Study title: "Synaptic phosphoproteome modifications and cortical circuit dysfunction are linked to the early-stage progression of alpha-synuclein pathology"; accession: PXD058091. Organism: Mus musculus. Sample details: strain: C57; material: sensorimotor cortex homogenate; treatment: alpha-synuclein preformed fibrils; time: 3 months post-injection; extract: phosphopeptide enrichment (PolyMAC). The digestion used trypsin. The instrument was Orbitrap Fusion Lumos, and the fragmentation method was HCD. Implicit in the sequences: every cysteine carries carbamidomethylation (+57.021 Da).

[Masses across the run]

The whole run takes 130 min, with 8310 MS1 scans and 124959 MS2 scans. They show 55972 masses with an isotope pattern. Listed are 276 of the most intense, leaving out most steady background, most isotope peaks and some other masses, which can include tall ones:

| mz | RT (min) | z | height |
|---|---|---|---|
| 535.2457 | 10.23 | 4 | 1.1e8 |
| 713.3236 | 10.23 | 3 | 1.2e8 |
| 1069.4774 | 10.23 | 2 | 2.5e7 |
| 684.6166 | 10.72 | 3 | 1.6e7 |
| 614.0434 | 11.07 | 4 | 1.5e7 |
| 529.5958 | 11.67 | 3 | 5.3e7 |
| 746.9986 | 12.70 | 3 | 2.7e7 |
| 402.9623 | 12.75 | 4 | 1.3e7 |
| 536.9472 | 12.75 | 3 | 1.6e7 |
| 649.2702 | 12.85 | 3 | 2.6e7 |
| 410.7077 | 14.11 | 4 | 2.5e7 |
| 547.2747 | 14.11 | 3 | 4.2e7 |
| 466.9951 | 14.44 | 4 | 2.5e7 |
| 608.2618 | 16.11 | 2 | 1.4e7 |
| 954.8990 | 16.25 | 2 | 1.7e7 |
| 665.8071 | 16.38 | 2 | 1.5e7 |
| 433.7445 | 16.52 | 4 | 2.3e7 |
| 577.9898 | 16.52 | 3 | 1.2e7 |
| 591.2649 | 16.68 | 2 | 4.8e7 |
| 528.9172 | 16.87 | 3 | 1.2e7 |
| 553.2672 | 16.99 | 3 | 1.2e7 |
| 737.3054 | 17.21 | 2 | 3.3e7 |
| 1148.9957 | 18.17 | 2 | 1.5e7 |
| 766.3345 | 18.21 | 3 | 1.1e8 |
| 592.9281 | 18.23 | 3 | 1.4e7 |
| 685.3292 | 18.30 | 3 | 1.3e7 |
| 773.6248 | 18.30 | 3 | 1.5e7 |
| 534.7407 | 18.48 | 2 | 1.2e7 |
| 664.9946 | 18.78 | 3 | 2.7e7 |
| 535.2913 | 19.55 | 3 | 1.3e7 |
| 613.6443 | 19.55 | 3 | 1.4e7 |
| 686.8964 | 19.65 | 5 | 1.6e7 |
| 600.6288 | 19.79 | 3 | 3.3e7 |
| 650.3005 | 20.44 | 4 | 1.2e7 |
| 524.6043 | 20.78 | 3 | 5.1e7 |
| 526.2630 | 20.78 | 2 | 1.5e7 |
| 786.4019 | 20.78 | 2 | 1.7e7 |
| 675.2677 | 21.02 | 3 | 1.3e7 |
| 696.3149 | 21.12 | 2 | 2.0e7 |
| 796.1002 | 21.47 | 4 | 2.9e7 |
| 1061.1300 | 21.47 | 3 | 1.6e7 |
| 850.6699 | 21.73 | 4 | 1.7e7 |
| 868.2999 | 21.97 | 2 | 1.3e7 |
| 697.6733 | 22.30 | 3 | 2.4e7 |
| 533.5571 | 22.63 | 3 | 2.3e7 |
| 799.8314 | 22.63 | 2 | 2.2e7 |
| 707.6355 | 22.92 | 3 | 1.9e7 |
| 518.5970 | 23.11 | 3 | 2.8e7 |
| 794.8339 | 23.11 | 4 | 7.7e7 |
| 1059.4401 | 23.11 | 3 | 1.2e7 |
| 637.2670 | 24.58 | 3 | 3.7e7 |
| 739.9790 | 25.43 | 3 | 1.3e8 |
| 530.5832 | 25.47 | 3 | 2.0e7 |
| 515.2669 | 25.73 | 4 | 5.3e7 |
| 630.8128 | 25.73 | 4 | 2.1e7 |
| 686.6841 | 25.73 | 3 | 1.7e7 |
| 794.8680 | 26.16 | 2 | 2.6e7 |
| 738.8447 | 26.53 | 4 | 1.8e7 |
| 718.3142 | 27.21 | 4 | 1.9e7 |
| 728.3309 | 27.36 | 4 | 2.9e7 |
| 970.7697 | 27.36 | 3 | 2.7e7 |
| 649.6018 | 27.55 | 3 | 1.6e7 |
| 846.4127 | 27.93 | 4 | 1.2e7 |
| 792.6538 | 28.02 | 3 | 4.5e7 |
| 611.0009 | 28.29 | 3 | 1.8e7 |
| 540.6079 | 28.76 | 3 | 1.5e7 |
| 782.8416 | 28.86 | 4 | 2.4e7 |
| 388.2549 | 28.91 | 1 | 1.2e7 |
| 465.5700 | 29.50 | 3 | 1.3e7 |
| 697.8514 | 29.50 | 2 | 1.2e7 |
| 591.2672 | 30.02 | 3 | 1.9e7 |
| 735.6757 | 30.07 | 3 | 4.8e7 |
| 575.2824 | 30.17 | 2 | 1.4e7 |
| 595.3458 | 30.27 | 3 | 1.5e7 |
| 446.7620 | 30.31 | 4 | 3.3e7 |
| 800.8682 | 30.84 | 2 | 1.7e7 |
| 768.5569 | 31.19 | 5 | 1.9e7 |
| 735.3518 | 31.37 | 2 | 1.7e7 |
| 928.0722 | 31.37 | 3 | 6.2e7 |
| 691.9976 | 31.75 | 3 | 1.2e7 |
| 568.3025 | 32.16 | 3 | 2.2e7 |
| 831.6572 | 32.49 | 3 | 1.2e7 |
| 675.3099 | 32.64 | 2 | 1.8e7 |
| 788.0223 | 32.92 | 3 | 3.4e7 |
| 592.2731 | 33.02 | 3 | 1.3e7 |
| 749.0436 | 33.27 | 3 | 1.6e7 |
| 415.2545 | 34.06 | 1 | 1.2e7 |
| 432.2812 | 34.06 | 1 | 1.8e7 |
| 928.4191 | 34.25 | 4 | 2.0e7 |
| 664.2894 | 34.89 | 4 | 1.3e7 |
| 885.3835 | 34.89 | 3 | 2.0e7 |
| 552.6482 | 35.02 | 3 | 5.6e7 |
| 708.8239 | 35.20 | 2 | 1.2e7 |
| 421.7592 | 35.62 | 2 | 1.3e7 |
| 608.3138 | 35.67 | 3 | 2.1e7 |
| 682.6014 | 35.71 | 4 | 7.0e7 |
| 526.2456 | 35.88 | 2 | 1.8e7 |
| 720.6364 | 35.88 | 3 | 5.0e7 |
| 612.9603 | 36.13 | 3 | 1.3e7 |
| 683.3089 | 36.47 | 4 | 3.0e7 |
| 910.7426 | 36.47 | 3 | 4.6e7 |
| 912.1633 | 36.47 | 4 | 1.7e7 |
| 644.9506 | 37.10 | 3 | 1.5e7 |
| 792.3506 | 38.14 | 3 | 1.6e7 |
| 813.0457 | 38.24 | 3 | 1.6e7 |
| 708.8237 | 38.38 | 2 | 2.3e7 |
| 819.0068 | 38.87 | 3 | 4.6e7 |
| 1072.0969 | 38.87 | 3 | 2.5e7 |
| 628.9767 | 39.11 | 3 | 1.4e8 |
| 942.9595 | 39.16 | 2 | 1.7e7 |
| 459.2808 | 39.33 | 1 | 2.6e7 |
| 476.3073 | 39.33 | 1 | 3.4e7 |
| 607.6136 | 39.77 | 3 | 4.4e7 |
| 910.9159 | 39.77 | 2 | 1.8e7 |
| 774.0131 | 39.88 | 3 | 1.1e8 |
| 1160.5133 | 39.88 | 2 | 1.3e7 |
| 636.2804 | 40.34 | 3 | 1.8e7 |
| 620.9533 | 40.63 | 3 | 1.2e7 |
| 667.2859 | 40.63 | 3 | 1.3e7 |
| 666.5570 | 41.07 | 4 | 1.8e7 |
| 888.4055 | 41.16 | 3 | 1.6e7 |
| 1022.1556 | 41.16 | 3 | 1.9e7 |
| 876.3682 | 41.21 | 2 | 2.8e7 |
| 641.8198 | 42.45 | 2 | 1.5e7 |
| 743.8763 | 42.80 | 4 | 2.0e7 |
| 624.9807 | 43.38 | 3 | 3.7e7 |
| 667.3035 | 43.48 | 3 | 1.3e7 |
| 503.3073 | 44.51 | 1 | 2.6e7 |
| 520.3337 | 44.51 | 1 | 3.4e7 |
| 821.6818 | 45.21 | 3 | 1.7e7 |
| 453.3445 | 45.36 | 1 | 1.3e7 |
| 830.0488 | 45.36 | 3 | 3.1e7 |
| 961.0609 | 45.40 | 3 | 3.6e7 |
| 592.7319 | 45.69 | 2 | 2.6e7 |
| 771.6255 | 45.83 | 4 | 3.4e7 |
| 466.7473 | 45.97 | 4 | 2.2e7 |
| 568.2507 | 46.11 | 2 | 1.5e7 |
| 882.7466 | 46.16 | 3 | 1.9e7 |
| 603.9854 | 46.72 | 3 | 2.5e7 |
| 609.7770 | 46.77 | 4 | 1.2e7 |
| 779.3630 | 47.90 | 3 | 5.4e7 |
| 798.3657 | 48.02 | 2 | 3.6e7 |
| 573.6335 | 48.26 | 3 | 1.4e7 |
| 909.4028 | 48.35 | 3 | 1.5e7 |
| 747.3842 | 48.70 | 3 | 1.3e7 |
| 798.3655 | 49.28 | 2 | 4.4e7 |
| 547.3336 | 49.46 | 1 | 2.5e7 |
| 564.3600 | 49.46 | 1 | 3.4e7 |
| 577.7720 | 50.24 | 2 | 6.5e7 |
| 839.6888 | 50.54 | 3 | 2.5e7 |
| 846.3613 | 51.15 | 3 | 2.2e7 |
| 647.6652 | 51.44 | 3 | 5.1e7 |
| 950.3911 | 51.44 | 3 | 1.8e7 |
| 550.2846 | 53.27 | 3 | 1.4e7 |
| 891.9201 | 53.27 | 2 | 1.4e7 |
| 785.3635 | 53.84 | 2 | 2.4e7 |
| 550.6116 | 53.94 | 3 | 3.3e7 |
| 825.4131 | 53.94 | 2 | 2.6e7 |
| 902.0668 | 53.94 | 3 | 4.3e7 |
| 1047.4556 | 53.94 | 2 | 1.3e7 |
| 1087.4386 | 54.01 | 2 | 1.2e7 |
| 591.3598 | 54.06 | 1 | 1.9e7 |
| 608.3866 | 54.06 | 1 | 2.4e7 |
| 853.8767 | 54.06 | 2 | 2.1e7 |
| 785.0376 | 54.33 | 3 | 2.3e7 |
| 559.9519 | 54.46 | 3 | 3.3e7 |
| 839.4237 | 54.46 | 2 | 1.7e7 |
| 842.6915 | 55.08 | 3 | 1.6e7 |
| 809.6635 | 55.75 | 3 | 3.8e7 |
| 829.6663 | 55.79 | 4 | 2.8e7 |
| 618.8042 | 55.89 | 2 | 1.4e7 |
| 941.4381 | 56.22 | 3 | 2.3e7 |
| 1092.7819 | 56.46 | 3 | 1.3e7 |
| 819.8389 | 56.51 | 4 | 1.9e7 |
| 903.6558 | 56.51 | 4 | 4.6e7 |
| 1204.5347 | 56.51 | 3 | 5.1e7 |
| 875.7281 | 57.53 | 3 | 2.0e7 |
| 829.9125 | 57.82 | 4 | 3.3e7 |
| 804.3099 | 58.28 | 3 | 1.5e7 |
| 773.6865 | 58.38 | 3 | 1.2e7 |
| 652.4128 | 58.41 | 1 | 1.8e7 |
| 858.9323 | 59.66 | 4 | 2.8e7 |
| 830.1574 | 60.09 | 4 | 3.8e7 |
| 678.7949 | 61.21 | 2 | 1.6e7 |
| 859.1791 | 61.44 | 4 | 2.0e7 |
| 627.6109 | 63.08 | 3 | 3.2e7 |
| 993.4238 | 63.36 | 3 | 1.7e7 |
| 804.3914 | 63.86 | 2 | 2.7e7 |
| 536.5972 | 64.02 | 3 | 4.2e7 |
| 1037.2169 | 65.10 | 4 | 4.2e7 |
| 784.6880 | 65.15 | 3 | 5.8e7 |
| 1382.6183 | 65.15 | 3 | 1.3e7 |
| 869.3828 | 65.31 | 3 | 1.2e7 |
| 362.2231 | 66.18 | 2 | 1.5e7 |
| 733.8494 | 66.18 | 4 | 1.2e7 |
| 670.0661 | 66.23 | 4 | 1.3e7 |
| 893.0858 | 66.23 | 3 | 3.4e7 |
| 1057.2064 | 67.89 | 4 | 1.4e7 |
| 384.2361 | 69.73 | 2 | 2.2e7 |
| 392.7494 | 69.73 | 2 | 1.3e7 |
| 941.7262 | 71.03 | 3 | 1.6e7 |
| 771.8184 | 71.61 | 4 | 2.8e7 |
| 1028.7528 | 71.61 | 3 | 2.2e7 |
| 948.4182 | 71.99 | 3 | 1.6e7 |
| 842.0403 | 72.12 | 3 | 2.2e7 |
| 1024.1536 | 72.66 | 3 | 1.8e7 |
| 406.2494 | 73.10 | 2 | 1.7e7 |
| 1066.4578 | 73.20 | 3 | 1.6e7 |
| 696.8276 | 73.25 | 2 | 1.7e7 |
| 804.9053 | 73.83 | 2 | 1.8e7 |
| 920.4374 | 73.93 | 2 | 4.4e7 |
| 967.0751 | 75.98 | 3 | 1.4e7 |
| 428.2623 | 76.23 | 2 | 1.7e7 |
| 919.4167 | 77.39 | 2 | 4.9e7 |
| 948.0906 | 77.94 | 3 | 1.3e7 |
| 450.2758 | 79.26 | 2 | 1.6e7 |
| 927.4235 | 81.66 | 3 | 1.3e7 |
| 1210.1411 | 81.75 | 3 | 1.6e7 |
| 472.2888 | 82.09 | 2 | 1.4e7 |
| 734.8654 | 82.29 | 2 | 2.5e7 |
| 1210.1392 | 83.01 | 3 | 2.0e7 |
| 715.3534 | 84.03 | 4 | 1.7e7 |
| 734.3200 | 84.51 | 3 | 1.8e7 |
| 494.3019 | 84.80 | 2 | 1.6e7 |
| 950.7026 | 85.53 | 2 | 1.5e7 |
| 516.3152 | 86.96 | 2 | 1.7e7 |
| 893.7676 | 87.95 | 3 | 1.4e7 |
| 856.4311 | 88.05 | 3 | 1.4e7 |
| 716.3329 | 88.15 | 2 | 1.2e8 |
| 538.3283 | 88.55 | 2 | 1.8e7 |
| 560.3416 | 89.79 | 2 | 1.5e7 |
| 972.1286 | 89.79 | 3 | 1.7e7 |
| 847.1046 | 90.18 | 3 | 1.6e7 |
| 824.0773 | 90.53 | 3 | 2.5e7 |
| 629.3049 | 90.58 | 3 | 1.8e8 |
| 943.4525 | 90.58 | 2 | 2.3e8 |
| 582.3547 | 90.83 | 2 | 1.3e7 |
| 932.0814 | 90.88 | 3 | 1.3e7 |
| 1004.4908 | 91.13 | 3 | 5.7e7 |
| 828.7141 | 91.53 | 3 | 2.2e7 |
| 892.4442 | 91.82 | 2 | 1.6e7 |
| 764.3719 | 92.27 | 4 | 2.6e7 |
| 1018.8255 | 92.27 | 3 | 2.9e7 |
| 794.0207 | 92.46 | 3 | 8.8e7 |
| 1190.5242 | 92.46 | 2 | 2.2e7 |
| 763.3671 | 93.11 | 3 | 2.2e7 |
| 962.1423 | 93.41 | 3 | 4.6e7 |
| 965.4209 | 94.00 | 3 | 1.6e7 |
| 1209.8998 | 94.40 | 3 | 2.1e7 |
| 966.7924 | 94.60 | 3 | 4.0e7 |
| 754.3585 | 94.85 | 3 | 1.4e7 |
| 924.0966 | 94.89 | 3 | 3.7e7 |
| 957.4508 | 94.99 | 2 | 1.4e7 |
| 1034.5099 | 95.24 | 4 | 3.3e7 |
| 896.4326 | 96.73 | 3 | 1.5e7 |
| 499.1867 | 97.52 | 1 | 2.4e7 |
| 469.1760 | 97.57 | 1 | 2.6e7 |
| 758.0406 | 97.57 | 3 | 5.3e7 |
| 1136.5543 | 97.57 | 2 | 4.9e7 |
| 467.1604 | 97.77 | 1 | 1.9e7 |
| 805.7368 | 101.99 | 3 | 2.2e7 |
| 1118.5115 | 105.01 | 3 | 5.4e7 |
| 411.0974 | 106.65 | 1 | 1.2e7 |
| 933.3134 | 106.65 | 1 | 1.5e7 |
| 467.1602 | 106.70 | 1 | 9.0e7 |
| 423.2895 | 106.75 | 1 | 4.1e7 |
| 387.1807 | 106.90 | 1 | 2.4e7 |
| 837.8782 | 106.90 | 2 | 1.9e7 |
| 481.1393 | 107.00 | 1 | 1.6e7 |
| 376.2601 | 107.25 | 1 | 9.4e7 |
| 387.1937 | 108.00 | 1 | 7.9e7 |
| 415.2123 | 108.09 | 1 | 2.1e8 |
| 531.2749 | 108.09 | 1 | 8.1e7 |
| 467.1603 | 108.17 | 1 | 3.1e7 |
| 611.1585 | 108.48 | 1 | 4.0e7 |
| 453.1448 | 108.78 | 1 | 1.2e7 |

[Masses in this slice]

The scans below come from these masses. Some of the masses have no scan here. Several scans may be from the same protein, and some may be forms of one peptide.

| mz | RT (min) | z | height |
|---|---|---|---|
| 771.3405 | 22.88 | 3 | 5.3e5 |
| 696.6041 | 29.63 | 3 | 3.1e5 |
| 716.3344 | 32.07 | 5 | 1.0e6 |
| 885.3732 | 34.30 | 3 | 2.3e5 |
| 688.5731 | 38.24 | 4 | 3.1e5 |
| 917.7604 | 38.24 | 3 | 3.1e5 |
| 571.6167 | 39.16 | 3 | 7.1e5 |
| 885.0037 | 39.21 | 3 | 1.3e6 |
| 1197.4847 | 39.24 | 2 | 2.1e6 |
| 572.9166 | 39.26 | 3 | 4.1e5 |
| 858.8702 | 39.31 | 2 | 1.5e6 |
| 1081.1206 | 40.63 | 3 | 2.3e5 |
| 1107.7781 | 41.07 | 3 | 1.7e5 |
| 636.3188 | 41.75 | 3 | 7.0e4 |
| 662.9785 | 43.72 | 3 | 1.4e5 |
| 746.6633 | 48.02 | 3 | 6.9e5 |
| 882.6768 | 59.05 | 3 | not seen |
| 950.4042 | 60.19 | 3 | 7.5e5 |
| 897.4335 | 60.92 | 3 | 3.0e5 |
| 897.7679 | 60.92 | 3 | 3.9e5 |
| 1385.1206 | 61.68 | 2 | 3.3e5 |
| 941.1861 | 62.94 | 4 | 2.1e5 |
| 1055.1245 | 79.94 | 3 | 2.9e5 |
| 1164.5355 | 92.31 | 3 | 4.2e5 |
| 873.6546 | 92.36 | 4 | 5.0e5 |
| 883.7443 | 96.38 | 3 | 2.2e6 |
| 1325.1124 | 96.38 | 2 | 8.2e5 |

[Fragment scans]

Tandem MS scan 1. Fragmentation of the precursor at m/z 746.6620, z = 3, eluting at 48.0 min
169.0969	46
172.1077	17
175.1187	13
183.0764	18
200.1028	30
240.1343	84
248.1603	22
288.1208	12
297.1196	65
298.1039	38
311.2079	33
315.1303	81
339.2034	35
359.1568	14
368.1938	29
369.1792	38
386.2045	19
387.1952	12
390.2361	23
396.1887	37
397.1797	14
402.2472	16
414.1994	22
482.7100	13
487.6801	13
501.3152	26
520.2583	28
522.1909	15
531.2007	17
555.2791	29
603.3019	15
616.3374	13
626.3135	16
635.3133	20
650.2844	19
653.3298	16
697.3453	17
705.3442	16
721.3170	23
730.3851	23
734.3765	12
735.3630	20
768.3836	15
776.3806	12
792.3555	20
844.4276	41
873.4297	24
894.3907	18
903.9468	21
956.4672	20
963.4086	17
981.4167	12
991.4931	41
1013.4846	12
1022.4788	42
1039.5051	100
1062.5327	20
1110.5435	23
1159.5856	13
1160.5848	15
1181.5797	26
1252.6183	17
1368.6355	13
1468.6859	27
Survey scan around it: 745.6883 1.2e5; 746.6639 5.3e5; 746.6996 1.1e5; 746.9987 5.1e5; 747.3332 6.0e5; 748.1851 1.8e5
Assignments: y1 (175.1187) | y3 (402.2472) | y4 (501.3152) | y5 (616.3374) | y6 (730.3851) | y7 (844.4276) | y8 (991.4931) | y9 (1062.5327) | y10 (1159.5856) | y12^2 (721.3170) | b3 (387.1952) | y7-NH3^2 (414.1994) | b7-H2O (894.3907) | b8-H3PO4 (981.4167) | b8-H2O^2 (531.2007) | y10 iso1 (1160.5848)
Assignment: ETRHSWDS[Phospho]PAFNNDVVQR
Certainty: weak
Also possible: ETRHS[Phospho]WDSPAFNNDVVQR - very weak; ET[Phospho]RHSWDSPAFNNDVVQR - very weak
Same sequence; the site is what is uncertain.
Source protein: IQ motif and SEC7 domain-containing protein 2 (Iqsec2, Q5DU25)

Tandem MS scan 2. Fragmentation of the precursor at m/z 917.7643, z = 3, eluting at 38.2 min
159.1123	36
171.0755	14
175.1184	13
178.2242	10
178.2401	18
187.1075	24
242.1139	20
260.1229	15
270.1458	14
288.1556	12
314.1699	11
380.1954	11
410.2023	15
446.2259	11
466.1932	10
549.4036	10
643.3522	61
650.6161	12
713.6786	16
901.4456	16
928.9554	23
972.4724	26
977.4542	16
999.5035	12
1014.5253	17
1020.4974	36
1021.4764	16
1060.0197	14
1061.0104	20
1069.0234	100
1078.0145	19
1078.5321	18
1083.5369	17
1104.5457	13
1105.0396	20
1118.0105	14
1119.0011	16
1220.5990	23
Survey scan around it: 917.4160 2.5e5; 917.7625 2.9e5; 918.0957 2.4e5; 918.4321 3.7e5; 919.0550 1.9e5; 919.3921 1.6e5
Assignments: y1 (175.1184) | y6 (643.3522) | y8 (901.4456) | y9 (1014.5253) | y17^2 (977.4542) | y20^2 (1118.0105) | b2 (187.1075) | b3 (288.1556) | b5 (446.2259) | y10-H3PO4 (1083.5369) | y11-H3PO4 (1220.5990) | y19-H3PO4^2 (1020.4974) | y20-H3PO4^2 (1069.0234) | y21-H3PO4^2 (1104.5457) | b3-H2O (270.1458) | a2 (159.1123) | int TSA-H2O (242.1139) | int TSA (260.1229) | y21-H3PO4^2 iso1 (1105.0396)
Assignment: SVTSAAPPSPATTHQHS[Phospho]LEEPSNGIR
Certainty: strong
Source protein: A-kinase anchor protein 5 (Akap5, D3YVF0)

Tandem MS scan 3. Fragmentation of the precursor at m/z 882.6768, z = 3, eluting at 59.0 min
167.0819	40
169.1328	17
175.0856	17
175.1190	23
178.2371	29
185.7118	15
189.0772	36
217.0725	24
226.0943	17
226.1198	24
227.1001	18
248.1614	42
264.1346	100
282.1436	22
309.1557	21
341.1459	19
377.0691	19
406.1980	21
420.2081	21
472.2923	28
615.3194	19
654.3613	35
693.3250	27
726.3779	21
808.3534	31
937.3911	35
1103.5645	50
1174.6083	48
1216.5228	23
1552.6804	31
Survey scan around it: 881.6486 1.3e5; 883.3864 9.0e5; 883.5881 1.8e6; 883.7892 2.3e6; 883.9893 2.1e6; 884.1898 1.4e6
Assignments: nothing assigned
Assignment: unidentified

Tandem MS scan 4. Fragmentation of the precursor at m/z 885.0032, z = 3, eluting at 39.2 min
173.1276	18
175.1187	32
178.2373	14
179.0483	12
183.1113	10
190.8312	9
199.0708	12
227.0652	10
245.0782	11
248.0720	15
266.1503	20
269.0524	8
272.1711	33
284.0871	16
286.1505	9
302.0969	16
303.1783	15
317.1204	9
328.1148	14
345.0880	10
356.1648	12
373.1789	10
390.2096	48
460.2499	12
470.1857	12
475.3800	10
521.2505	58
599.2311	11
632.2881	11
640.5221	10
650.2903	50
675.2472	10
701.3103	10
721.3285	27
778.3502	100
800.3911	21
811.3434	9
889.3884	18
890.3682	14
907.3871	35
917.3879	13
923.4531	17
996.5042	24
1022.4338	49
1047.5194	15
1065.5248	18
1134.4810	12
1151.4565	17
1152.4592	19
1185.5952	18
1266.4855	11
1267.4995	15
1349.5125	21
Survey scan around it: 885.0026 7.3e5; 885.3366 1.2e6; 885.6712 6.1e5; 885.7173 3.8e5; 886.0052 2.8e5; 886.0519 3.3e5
Assignments: y1 (175.1187) | y2 (303.1783) | y3 (390.2096) | y4 (521.2505) | y5 (650.2903) | y6 (721.3285) | y7 (778.3502) | y8 (907.3871) | y9 (1022.4338) | y10 (1151.4565) | y11 (1266.4855) | y2-NH3 (286.1505) | y3-NH3 (373.1789) | y5-H2O (632.2881) | y8-H2O (889.3884) | y8-NH3 (890.3682) | y12-H2O (1349.5125) | b2-H3PO4 (183.1113) | int DE-H2O (227.0652) | int DE (245.0782) | int CS (248.0720) | int EGD-H2O (284.0871) | int EGD (302.0969) | y10 iso1 (1152.4592) | y11 iso1 (1267.4995)
Assignment: LS[Phospho]SN[Deamidated]CSGVEGDVTDEDEGAEMSQR
Certainty: weak
Also possible: LSSNCSGVEGDVT[Phospho]DEDEGAEMSQR selected as M+1 - very weak; LS[Phospho]SNCSGVEGDVTDEDEGAEMSQR selected as M+1 - very weak
Source protein: Inactive phospholipase C-like protein 2 (Plcl2, Q8K394), if the peptide is right

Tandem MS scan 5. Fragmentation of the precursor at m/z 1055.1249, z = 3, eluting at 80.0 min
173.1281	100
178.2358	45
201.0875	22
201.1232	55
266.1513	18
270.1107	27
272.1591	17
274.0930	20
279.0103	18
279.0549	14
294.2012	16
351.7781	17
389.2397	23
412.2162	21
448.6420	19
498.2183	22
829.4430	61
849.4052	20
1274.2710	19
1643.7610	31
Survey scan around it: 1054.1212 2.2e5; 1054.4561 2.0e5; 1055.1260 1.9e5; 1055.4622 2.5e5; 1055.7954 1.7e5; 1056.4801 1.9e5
Assignments: y3 (389.2397) | y8 (829.4430) | y16 (1643.7610) | b2 (201.1232) | b3 (272.1591) | a2 (173.1281) | int AE (201.0875)
Assignment: SLAES[Phospho]IDEALNCHPSGPMSEEPGSAQLEK
Certainty: weak
Also possible: SLAESIDEALNCHPSGPMS[Phospho]EEPGSAQLEK - very weak
Same sequence; the site is what is uncertain.
Source protein: IQ motif and SEC7 domain-containing protein 2 (Iqsec2, Q5DU25), if the peptide is right

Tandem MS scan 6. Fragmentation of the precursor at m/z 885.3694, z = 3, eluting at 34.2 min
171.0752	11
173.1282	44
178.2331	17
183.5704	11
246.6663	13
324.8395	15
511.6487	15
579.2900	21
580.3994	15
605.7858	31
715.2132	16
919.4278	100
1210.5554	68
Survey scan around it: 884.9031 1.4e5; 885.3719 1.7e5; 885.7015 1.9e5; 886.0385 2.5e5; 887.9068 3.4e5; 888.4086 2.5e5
Assignments: y5 (579.2900) | y8 (919.4278) | y11 (1210.5554) | y11^2 (605.7858) | a2 (173.1282)
Assignment: TVMS[Phospho]GENADEASTAPGHPQDGSYPR
Certainty: very weak
Also possible: T[Phospho]VMSGENADEASTAPGHPQDGSYPR - very weak; TVMSGENADEAS[Phospho]TAPGHPQDGSYPR - very weak; TVMSGENADEAST[Phospho]APGHPQDGSYPR - very weak
Same sequence; the site is what is uncertain.
Source protein: Potassium voltage-gated channel subfamily A member 1 (Kcna1, P16388), if the peptide is right

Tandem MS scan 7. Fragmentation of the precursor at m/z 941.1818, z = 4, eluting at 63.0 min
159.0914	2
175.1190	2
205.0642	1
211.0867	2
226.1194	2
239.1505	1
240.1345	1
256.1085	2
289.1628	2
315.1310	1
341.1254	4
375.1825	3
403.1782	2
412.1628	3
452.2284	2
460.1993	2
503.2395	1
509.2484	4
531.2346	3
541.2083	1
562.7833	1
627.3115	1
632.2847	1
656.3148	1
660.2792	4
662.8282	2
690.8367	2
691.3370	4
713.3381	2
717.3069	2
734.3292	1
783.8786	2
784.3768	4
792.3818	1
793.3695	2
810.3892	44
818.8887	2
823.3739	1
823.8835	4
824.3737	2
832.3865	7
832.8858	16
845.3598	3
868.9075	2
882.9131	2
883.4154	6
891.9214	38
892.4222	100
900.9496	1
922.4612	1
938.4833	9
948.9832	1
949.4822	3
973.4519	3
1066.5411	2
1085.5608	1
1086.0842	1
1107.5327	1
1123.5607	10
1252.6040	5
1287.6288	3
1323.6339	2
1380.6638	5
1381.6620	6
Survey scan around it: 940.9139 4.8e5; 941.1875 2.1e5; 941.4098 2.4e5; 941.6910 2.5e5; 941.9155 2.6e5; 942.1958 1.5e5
Assignments: nothing assigned
Assignment: unidentified

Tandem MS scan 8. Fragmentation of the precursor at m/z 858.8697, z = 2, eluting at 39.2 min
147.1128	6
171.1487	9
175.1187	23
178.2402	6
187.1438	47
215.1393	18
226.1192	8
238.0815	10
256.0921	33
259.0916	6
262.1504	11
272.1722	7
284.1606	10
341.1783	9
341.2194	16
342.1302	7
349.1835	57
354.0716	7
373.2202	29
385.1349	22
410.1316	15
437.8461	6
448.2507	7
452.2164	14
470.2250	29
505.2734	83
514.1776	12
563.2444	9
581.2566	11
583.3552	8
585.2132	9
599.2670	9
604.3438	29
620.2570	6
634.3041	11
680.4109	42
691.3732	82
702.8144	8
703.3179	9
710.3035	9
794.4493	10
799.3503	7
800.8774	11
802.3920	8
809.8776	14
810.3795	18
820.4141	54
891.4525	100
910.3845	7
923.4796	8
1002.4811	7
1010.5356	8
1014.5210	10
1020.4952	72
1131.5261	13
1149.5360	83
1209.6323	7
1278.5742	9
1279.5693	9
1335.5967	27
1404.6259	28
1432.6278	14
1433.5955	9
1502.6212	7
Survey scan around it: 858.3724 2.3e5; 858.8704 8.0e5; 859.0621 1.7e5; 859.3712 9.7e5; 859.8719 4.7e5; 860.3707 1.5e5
Assignments: y1 (175.1187) | y2 (262.1504) | y3 (349.1835) | y4 (448.2507) | y5 (505.2734) | y6 (604.3438) | y7 (691.3732) | y8 (820.4141) | y9 (891.4525) | y10 (1020.4952) | y11 (1149.5360) | y12 (1278.5742) | y13 (1335.5967) | b2 (215.1393) | y10-H2O (1002.4811) | y11-H2O (1131.5261) | y14-H3PO4 (1404.6259) | y14-H3PO4^2 (702.8144) | b3-H3PO4 (284.1606) | b4-H3PO4 (341.1783) | b5-H3PO4 (470.2250) | b6-H3PO4 (599.2670) | b8-H3PO4 (799.3503) | a2 (187.1438) | p-H3PO4^2 (809.8776) | int EE (259.0916) | int S[Phospho]GE (354.0716) | y14-H3PO4^2 iso1 (703.3179) | p-H3PO4^2 iso1 (810.3795) | y12 iso1 (1279.5693)
Assignment: TLS[Phospho]GEEEAESVGVSSR
Certainty: very strong
Source protein: BLOC-1-related complex subunit 6 (Borcs6, Q9D6W8)

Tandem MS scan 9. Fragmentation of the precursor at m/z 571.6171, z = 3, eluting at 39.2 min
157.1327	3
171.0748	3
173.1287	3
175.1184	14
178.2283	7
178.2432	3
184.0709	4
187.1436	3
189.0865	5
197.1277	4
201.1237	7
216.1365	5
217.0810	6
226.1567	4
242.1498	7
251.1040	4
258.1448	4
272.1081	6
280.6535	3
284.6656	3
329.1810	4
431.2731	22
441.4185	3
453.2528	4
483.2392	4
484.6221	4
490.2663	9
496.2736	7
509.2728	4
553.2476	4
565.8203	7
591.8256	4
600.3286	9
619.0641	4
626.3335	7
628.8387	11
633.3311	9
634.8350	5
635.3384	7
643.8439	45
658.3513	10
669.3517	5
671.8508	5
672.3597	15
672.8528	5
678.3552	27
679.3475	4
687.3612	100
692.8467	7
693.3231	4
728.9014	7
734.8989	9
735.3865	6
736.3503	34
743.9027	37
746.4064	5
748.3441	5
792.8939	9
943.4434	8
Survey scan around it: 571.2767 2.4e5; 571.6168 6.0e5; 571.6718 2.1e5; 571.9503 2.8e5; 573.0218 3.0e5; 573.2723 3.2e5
Assignments: y1 (175.1184) | y4 (431.2731) | y4^2 (216.1365) | y6 (633.3311) | y7 (746.4064) | y9^2 (509.2728) | y10^2 (565.8203) | y13^2 (736.3503) | y14^2 (792.8939) | b3 (242.1498) | b4 (329.1810) | y11-H3PO4^2 (600.3286) | y12-H3PO4^2 (643.8439) | y13-H3PO4^2 (687.3612) | y14-H3PO4^2 (743.9027) | int LS-CO (173.1287) | int LS (201.1237)
Assignment: GALSSS[Phospho]LRDLSDAGKR
Certainty: strong
Source protein: IQ motif and SEC7 domain-containing protein 2 (Iqsec2, Q5DU25)

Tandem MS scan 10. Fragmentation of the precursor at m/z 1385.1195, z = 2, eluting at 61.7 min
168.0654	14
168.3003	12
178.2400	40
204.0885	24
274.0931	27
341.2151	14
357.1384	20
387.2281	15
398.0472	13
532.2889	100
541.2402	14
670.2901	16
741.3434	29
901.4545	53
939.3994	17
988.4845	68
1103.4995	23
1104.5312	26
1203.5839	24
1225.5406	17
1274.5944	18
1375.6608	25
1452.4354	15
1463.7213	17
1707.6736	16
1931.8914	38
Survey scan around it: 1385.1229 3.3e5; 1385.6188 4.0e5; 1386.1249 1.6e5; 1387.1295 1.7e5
Assignments: y4 (532.2889) | y8 (901.4545) | y9 (988.4845) | y10 (1103.4995) | b4 (387.2281) | b8-H2O (741.3434) | int PGSD (357.1384)
Assignment: TVSVEGDAPGSDLS[Phospho]TAVDSPGSQPPYR
Certainty: very weak
Also possible: TVSVEGDAPGSDLST[Phospho]AVDSPGSQPPYR - very weak; TVSVEGDAPGS[Phospho]DLSTAVDSPGSQPPYR - very weak
Same sequence; the site is what is uncertain.
Source protein: a variant or close relative of IQ motif and SEC7 domain-containing protein 2 (Iqsec2, Q5DU25), if the peptide is right

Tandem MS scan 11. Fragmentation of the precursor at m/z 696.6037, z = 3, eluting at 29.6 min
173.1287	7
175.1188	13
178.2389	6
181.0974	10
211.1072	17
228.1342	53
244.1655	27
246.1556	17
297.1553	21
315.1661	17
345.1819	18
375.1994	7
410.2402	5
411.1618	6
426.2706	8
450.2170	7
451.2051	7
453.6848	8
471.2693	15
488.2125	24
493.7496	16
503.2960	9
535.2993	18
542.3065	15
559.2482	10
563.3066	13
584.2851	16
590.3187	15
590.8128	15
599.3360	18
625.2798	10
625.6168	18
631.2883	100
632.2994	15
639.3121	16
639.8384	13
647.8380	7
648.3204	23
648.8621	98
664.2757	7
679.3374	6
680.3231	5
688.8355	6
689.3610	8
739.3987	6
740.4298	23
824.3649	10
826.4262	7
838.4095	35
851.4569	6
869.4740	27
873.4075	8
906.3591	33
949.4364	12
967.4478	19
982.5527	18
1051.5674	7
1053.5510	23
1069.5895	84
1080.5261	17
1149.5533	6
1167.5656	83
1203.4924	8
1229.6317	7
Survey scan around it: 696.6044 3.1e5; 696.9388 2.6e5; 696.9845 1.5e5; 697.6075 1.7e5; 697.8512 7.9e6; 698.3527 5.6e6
Assignments: y1 (175.1188) | y2 (246.1556) | y3 (375.1994) | y4 (503.2960) | y6 (689.3610) | y6^2 (345.1819) | b4 (488.2125) | b5 (559.2482) | y8-H3PO4 (873.4075) | y9-H3PO4^2 (493.7496) | b8-H3PO4 (906.3591) | b8-H3PO4^2 (453.6848)
Assignment: RDTDAYS[Phospho]DLS[Phospho]DGEKEAR
Certainty: strong
Source protein: Protein FAM131B (Fam131b, Q3TY60)

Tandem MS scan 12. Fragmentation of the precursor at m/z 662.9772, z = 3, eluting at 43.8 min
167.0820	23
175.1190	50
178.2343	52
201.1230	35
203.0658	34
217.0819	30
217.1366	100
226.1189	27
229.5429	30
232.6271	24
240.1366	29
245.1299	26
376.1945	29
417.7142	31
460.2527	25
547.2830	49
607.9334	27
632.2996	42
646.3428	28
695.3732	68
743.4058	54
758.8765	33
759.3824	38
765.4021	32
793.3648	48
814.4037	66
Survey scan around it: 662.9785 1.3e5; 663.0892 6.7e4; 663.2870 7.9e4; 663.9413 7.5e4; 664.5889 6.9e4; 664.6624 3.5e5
Assignments: y1 (175.1190) | y4 (460.2527) | y5 (547.2830) | y6 (646.3428) | y7 (743.4058) | y11^2 (632.2996) | b2 (245.1299) | b14-H3PO4^2 (758.8765) | a2 (217.1366) | b14-H3PO4^2 iso1 (759.3824)
Assignment: MLQALS[Phospho]PKQS[Phospho]PVSSPTR
Certainty: very strong
Source protein: Choline-phosphate cytidylyltransferase B (Pcyt1b, Q811Q9)

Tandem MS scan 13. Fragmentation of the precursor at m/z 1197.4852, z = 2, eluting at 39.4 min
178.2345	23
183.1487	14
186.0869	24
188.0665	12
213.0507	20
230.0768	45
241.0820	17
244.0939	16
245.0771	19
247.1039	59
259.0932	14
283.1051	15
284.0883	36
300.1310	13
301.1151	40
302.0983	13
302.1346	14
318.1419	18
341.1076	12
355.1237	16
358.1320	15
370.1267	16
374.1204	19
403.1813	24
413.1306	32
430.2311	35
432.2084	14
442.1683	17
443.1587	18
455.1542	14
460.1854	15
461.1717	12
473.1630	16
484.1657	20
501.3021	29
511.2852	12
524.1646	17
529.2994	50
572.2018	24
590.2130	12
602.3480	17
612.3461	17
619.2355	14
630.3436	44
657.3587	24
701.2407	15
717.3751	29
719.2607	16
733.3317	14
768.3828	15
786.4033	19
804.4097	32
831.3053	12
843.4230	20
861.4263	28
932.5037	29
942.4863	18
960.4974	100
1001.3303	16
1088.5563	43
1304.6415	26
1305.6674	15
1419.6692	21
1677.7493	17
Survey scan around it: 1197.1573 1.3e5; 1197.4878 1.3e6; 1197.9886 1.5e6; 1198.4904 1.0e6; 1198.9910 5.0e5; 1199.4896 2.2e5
Assignments: y2 (247.1039) | y3 (318.1419) | y6 (619.2355) | b4 (430.2311) | b5 (529.2994) | b6 (630.3436) | b7 (717.3751) | b8 (804.4097) | b9 (861.4263) | b10 (960.4974) | b11 (1088.5563) | y2-NH3 (230.0768) | y3-H2O (300.1310) | y3-NH3 (301.1151) | y5-NH3 (473.1630) | b5-H2O (511.2852) | b6-H2O (612.3461) | b8-H2O (786.4033) | b9-H2O (843.4230) | b10-H2O (942.4863) | b13-H3PO4 (1304.6415) | b14-H3PO4 (1419.6692) | b16-H3PO4 (1677.7493) | a5 (501.3021) | a6 (602.3480) | a10 (932.5037) | int AN (186.0869) | int EE-H2O (241.0820) | int GDA (244.0939) | int DE (245.0771) | int EE (259.0932) | int EGD-H2O (284.0883) | int EGD (302.0983) | int VSD (302.1346) | int DEE (374.1204) | int SDVT (403.1813)
Assignment: KVSDVTSSGVQS[Phospho]FDEEEGDANN
Certainty: very strong
Source protein: Protein FAM131B (Fam131b, Q3TY60)

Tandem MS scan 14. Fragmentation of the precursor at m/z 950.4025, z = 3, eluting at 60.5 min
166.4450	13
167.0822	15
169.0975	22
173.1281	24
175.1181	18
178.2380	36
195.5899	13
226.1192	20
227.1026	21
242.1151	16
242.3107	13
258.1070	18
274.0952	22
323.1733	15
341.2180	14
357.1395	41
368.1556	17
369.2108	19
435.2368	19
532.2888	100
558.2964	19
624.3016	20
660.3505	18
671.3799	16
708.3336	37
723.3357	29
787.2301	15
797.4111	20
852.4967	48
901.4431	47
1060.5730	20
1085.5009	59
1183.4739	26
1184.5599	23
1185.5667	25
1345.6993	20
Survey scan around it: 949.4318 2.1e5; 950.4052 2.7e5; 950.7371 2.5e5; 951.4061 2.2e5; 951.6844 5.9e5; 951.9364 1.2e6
Assignments: y1 (175.1181) | y3 (435.2368) | y4 (532.2888) | y5 (660.3505) | y8 (901.4431) | y10 (1183.4739) | y10-H3PO4 (1085.5009) | y11-H3PO4 (1184.5599) | b4-H2O (369.2108) | a2 (173.1281) | int APG (226.1192) | int PGS (242.1151) | int QPP (323.1733) | int PGSD (357.1395) | y11-H3PO4 iso1 (1185.5667)
Assignment: TVSVEGDAPGSDLS[Phospho]TAVDS[Phospho]PGSQPPYR
Certainty: very weak
Also possible: TVS[Phospho]VEGDAPGSDLSTAVDS[Phospho]PGSQPPYR - very weak; TVSVEGDAPGS[Phospho]DLSTAVDS[Phospho]PGSQPPYR - very weak; T[Phospho]VSVEGDAPGSDLSTAVDS[Phospho]PGSQPPYR - very weak
Same sequence; the site is what is uncertain.
Source protein: a variant or close relative of IQ motif and SEC7 domain-containing protein 2 (Iqsec2, Q5DU25), if the peptide is right

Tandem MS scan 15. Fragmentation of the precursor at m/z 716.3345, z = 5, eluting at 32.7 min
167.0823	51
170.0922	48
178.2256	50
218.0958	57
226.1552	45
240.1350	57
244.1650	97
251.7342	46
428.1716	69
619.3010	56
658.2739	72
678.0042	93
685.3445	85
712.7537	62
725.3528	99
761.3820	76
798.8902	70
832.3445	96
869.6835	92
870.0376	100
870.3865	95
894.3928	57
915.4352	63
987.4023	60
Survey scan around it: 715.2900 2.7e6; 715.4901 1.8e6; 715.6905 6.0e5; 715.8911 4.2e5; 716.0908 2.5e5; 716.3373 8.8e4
Assignments: nothing assigned
Assignment: unknown

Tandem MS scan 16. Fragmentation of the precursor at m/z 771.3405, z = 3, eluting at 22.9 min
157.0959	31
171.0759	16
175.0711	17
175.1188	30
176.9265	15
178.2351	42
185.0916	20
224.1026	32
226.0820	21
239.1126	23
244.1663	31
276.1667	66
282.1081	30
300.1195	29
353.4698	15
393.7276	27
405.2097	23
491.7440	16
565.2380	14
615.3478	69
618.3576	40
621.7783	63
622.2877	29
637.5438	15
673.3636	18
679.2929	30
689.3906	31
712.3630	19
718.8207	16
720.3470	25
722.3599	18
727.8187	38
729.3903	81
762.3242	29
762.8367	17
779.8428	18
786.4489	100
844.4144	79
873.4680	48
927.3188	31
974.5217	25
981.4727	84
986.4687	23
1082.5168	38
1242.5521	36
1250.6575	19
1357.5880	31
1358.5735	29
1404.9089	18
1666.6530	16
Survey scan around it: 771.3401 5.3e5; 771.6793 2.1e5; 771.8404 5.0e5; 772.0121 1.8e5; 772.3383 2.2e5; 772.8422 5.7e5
Assignments: y1 (175.1188) | y5 (618.3576) | y6 (689.3906) | y7 (786.4489) | y7^2 (393.7276) | y8 (873.4680) | y9 (974.5217) | b2 (175.0711)
Assignment: SSS[Phospho]PGAGGGHSTSTSTSPATTLQR
Certainty: very weak
Also possible: SSSPGAGGGHSTS[Phospho]TSTSPATTLQR - very weak; SSSPGAGGGHSTSTS[Phospho]TSPATTLQR - very weak; SSSPGAGGGHSTST[Phospho]STSPATTLQR - very weak
Same sequence; the site is what is uncertain.
Source protein: IQ motif and SEC7 domain-containing protein 2 (Iqsec2, Q5DU25), if the peptide is right

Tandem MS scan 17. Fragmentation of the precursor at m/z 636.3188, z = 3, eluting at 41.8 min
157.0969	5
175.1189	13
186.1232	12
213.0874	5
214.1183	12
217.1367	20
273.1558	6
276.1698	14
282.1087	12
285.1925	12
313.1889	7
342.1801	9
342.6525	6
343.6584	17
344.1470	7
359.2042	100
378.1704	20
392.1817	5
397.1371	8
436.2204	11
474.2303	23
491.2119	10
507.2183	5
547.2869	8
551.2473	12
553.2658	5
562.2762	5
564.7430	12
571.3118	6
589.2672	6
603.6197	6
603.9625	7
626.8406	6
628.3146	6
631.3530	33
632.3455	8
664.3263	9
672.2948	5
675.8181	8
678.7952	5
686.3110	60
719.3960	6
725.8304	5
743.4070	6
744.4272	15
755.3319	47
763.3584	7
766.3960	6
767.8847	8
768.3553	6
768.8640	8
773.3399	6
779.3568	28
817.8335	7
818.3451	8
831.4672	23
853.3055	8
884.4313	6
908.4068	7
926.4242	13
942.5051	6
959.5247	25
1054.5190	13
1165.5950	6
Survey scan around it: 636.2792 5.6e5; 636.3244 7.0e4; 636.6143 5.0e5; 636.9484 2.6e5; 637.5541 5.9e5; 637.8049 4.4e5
Relative to scan 12, the neutral mass is about 79.98 Da lighter. The peaks in common include scan 12's y1, y5 and y7.
Assignments: y1 (175.1189) | y2 (276.1698) | y5 (547.2869) | y7 (743.4070) | y12^2 (675.8181) | b14^2 (767.8847) | y12-H3PO4^2 (626.8406) | a2 (217.1367)
Assignment: MLQALSPKQS[Phospho]PVSSPTR
Certainty: moderate
Also possible: MLQALS[Phospho]PKQSPVSSPTR - very weak
Same sequence; the site is what is uncertain.
Source protein: Choline-phosphate cytidylyltransferase B (Pcyt1b, Q811Q9)

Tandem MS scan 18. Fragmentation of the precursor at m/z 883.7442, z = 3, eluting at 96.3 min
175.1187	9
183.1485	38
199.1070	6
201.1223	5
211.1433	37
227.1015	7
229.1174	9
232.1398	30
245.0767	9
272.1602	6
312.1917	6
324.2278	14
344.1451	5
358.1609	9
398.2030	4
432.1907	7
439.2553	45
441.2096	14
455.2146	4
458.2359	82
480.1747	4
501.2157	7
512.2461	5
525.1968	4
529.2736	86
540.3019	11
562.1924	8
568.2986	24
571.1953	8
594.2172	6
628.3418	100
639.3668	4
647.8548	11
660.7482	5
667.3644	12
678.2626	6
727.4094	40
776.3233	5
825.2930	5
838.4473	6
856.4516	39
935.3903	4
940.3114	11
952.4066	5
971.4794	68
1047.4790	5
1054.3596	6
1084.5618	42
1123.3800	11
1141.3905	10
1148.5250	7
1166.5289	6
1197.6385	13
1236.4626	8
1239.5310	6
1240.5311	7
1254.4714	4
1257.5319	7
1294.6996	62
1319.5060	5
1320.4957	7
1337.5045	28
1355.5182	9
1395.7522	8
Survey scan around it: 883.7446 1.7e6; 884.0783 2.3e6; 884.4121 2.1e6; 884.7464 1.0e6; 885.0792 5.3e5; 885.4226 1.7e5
Assignments: y1 (175.1187) | y2 (232.1398) | y4 (458.2359) | y5 (529.2736) | y6 (628.3418) | y7 (727.4094) | y8 (856.4516) | y9 (971.4794) | y10 (1084.5618) | y11 (1197.6385) | y12 (1294.6996) | y12^2 (647.8548) | y13 (1395.7522) | b3 (272.1602) | b4 (432.1907) | b8 (940.3114) | b9 (1054.3596) | b10 (1141.3905) | b11 (1254.4714) | b12 (1355.5182) | y4-NH3 (441.2096) | y5-NH3 (512.2461) | y8-H2O (838.4473) | b5-H3PO4 (501.2157) | b10-H2O (1123.3800) | b11-H2O (1236.4626) | b12-H3PO4 (1257.5319) | b12-H2O (1337.5045) | int PL-CO (183.1485) | int TP (199.1070) | int SL (201.1223) | int PL (211.1433) | int PE (227.1015) | int LD (229.1174) | int ED (245.0767) | int LTP (312.1917) | int PLL (324.2278) | int DEV (344.1451) | int LDE (358.1609) | int PLLD (439.2553) | int PLLDE (568.2986) | int PLLDEV (667.3644)
Assignment: TGLCS[Phospho]PEDNSLTPLLDEVVAPEGR
Certainty: very strong
Source protein: Protein FAM171A2 (Fam171a2, A2A699)

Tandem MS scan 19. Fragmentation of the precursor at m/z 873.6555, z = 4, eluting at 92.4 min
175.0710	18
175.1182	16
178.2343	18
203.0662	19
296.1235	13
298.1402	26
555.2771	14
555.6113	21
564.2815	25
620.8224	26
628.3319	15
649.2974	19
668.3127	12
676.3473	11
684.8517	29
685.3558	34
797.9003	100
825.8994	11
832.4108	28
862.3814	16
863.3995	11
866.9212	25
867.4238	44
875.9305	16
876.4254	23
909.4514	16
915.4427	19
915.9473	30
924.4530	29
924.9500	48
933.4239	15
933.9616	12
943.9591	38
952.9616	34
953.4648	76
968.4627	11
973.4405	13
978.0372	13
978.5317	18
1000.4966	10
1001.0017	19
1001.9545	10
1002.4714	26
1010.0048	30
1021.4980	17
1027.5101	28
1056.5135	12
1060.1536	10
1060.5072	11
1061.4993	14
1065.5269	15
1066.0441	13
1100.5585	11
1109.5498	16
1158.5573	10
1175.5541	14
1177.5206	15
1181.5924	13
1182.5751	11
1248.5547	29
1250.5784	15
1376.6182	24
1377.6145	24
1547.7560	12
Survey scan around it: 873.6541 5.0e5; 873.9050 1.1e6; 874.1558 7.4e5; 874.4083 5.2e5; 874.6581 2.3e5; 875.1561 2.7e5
Assignments: y1 (175.1182) | y11 (1056.5135) | y12^2 (564.2815) | y13^2 (620.8224) | y14^2 (684.8517) | y16^2 (797.9003) | y19^2 (973.4405) | y19^3 (649.2974) | y20^2 (1001.9545) | b2 (203.0662) | b10 (1177.5206) | b11 (1248.5547) | b12 (1376.6182) | y10-NH3 (968.4627) | y12-H2O (1109.5498) | y12-H2O^2 (555.2771) | y14-NH3^2 (676.3473) | y17-H3PO4^2 (832.4108) | y18-H3PO4^2 (875.9305) | y19-H3PO4^2 (924.4530) | y20-H3PO4^2 (952.9616) | b3-H2O (298.1402) | a2 (175.0710) | y14^2 iso1 (685.3558) | y18-H3PO4^2 iso1 (876.4254) | y19-H3PO4^2 iso1 (924.9500) | y20-H3PO4^2 iso1 (953.4648) | b12 iso1 (1377.6145)
Assignment: DSLGDFIEHYAQLGPSS[Phospho]PEQLAAGAEEGGGPRR
Certainty: strong
Source protein: Transcriptional regulator protein Pur-beta (Purb, O35295)

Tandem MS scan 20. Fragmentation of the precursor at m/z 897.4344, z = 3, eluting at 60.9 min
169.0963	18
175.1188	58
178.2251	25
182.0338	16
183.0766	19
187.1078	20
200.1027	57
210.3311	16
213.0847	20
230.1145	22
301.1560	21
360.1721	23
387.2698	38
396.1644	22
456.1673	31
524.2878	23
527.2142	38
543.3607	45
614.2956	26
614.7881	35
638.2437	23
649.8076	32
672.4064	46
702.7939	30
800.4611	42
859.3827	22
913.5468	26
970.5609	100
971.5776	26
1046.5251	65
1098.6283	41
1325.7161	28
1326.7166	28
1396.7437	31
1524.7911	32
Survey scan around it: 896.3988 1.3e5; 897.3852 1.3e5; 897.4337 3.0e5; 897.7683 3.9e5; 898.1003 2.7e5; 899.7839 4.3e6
Assignments: y1 (175.1188) | y3 (387.2698) | y5 (543.3607) | y6 (672.4064) | y7 (800.4611) | y8 (913.5468) | y9 (970.5609) | y10 (1098.6283) | b2 (200.1027) | y13-H3PO4 (1325.7161) | y14-H3PO4 (1396.7437) | b2-NH3 (183.0766) | int PD (213.0847) | int QT (230.1145) | y13-H3PO4 iso1 (1326.7166)
Assignment: AQTQPDDQAIQAGS[Phospho]TQGLQEGVLVR
Certainty: moderate
Also possible: AQTQPDDQAIQAGST[Phospho]QGLQEGVLVR - very weak; AQT[Phospho]QPDDQAIQAGSTQGLQEGVLVR - very weak
Same sequence; the site is what is uncertain.
Source protein: A-kinase anchor protein 5 (Akap5, D3YVF0)

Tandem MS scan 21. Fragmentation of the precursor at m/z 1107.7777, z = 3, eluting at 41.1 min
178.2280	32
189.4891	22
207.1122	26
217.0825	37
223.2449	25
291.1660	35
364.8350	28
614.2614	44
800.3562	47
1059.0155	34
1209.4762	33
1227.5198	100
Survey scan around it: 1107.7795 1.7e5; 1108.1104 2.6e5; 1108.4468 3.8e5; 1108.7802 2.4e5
Assignments: nothing assigned
Assignment: none found

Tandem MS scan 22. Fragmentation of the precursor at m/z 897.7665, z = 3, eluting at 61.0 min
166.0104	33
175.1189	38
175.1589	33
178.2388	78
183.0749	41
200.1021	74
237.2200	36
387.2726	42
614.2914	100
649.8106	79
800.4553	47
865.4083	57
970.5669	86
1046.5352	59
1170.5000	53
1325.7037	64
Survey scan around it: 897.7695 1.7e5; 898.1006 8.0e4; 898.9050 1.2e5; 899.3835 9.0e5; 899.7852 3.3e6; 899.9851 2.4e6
Assignments: y1 (175.1189) | y3 (387.2726) | y7 (800.4553) | y9 (970.5669) | b2 (200.1021) | y13-H3PO4 (1325.7037) | b2-NH3 (183.0749)
Assignment: AQTQPDDQAIQAGS[Phospho]TQGLQEGVLVR selected as M+1
Certainty: weak
Also possible: AQTQPDDQAIQAGST[Phospho]QGLQEGVLVR selected as M+1 - very weak
Same sequence; the site is what is uncertain.
Source protein: A-kinase anchor protein 5 (Akap5, D3YVF0)

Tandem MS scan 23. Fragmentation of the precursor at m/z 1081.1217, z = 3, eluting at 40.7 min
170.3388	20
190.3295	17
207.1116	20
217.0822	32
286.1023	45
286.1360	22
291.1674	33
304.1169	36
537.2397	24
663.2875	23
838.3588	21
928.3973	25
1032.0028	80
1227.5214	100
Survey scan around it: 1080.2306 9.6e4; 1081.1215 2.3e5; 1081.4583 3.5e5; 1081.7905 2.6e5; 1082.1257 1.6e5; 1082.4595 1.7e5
Assignments: y3 (291.1674) | y6 (663.2875) | y8 (928.3973) | y11 (1227.5214) | b2 (217.0822) | b3 (304.1169) | b3-H2O (286.1023)
Assignment: TDSFSNTASSPDATS[Phospho]PTGPLPSDQHQEDSGK
Certainty: very weak
Also possible: TDSFSNTASS[Phospho]PDATSPTGPLPSDQHQEDSGK - very weak
Same sequence; the site is what is uncertain.
Source protein: Rho GTPase-activating protein 25 (Arhgap25, Q8BYW1), if the peptide is right

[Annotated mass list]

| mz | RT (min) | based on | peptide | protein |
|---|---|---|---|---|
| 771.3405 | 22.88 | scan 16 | SSS[Phospho]PGAGGGHSTSTSTSPATTLQR (only a guess) | Iqsec2, if the peptide is right |
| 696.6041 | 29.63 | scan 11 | RDTDAYS[Phospho]DLS[Phospho]DGEKEAR | Fam131b |
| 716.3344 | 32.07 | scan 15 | unknown | - |
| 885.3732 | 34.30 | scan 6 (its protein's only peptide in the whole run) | TVMS[Phospho]GENADEASTAPGHPQDGSYPR (only a guess) | Kcna1, if the peptide is right (rests on one peptide) |
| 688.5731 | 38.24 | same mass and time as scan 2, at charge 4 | SVTSAAPPSPATTHQHS[Phospho]LEEPSNGIR | Akap5 |
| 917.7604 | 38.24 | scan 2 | SVTSAAPPSPATTHQHS[Phospho]LEEPSNGIR | Akap5 |
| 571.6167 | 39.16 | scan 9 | GALSSS[Phospho]LRDLSDAGKR | Iqsec2 |
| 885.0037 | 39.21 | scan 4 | LS[Phospho]SN[Deamidated]CSGVEGDVTDEDEGAEMSQR (uncertain) | Plcl2, if the peptide is right |
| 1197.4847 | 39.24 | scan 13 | KVSDVTSSGVQS[Phospho]FDEEEGDANN | Fam131b |
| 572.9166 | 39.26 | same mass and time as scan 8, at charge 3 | TLS[Phospho]GEEEAESVGVSSR | Borcs6 |
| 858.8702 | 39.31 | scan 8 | TLS[Phospho]GEEEAESVGVSSR | Borcs6 |
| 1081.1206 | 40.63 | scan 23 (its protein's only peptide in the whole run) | TDSFSNTASSPDATS[Phospho]PTGPLPSDQHQEDSGK (only a guess) | Arhgap25, if the peptide is right (rests on one peptide) |
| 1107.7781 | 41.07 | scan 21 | unknown | - |
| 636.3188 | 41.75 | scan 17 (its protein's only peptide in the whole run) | MLQALSPKQS[Phospho]PVSSPTR (site uncertain) | Pcyt1b (rests on one peptide) |
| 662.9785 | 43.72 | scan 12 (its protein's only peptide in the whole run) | MLQALS[Phospho]PKQS[Phospho]PVSSPTR | Pcyt1b (rests on one peptide) |
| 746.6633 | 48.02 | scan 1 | ETRHSWDS[Phospho]PAFNNDVVQR (site uncertain) | Iqsec2 |
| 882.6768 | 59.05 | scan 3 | unknown | - |
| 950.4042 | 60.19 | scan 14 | TVSVEGDAPGSDLS[Phospho]TAVDS[Phospho]PGSQPPYR (only a guess) | a variant or close relative of Iqsec2, if the peptide is right |
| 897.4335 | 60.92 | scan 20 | AQTQPDDQAIQAGS[Phospho]TQGLQEGVLVR (site uncertain) | Akap5 |
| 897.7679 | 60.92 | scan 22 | AQTQPDDQAIQAGS[Phospho]TQGLQEGVLVR selected as M+1 (site uncertain) | Akap5 |
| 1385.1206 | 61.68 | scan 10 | TVSVEGDAPGSDLS[Phospho]TAVDSPGSQPPYR (only a guess) | a variant or close relative of Iqsec2, if the peptide is right |
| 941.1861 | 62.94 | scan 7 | unknown | - |
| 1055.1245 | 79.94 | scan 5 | SLAES[Phospho]IDEALNCHPSGPMSEEPGSAQLEK (only a guess) | Iqsec2, if the peptide is right |
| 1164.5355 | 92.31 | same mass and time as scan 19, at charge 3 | DSLGDFIEHYAQLGPSS[Phospho]PEQLAAGAEEGGGPRR | Purb |
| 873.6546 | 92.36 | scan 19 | DSLGDFIEHYAQLGPSS[Phospho]PEQLAAGAEEGGGPRR | Purb |
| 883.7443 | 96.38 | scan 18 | TGLCS[Phospho]PEDNSLTPLLDEVVAPEGR | Fam171a2 |
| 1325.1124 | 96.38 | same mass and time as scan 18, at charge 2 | TGLCS[Phospho]PEDNSLTPLLDEVVAPEGR | Fam171a2 |

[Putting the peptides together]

- Scans 1 and 9: 2 peptides of IQ motif and SEC7 domain-containing protein 2 (Iqsec2, Q5DU25). These scans cover residues 727-744 and 1128-1143 of its 1478 residues. Scans 5, 10, 14 and 16 may belong here too.
- Scans 2, 20 and 22: 2 peptides of A-kinase anchor protein 5 (Akap5, D3YVF0). These scans cover residues 158-182 and 254-279 of its 745 residues.
- Scans 11 and 13: 2 peptides of Protein FAM131B (Fam131b, Q3TY60). These scans cover residues 108-124 and 311-332 of its 332 residues.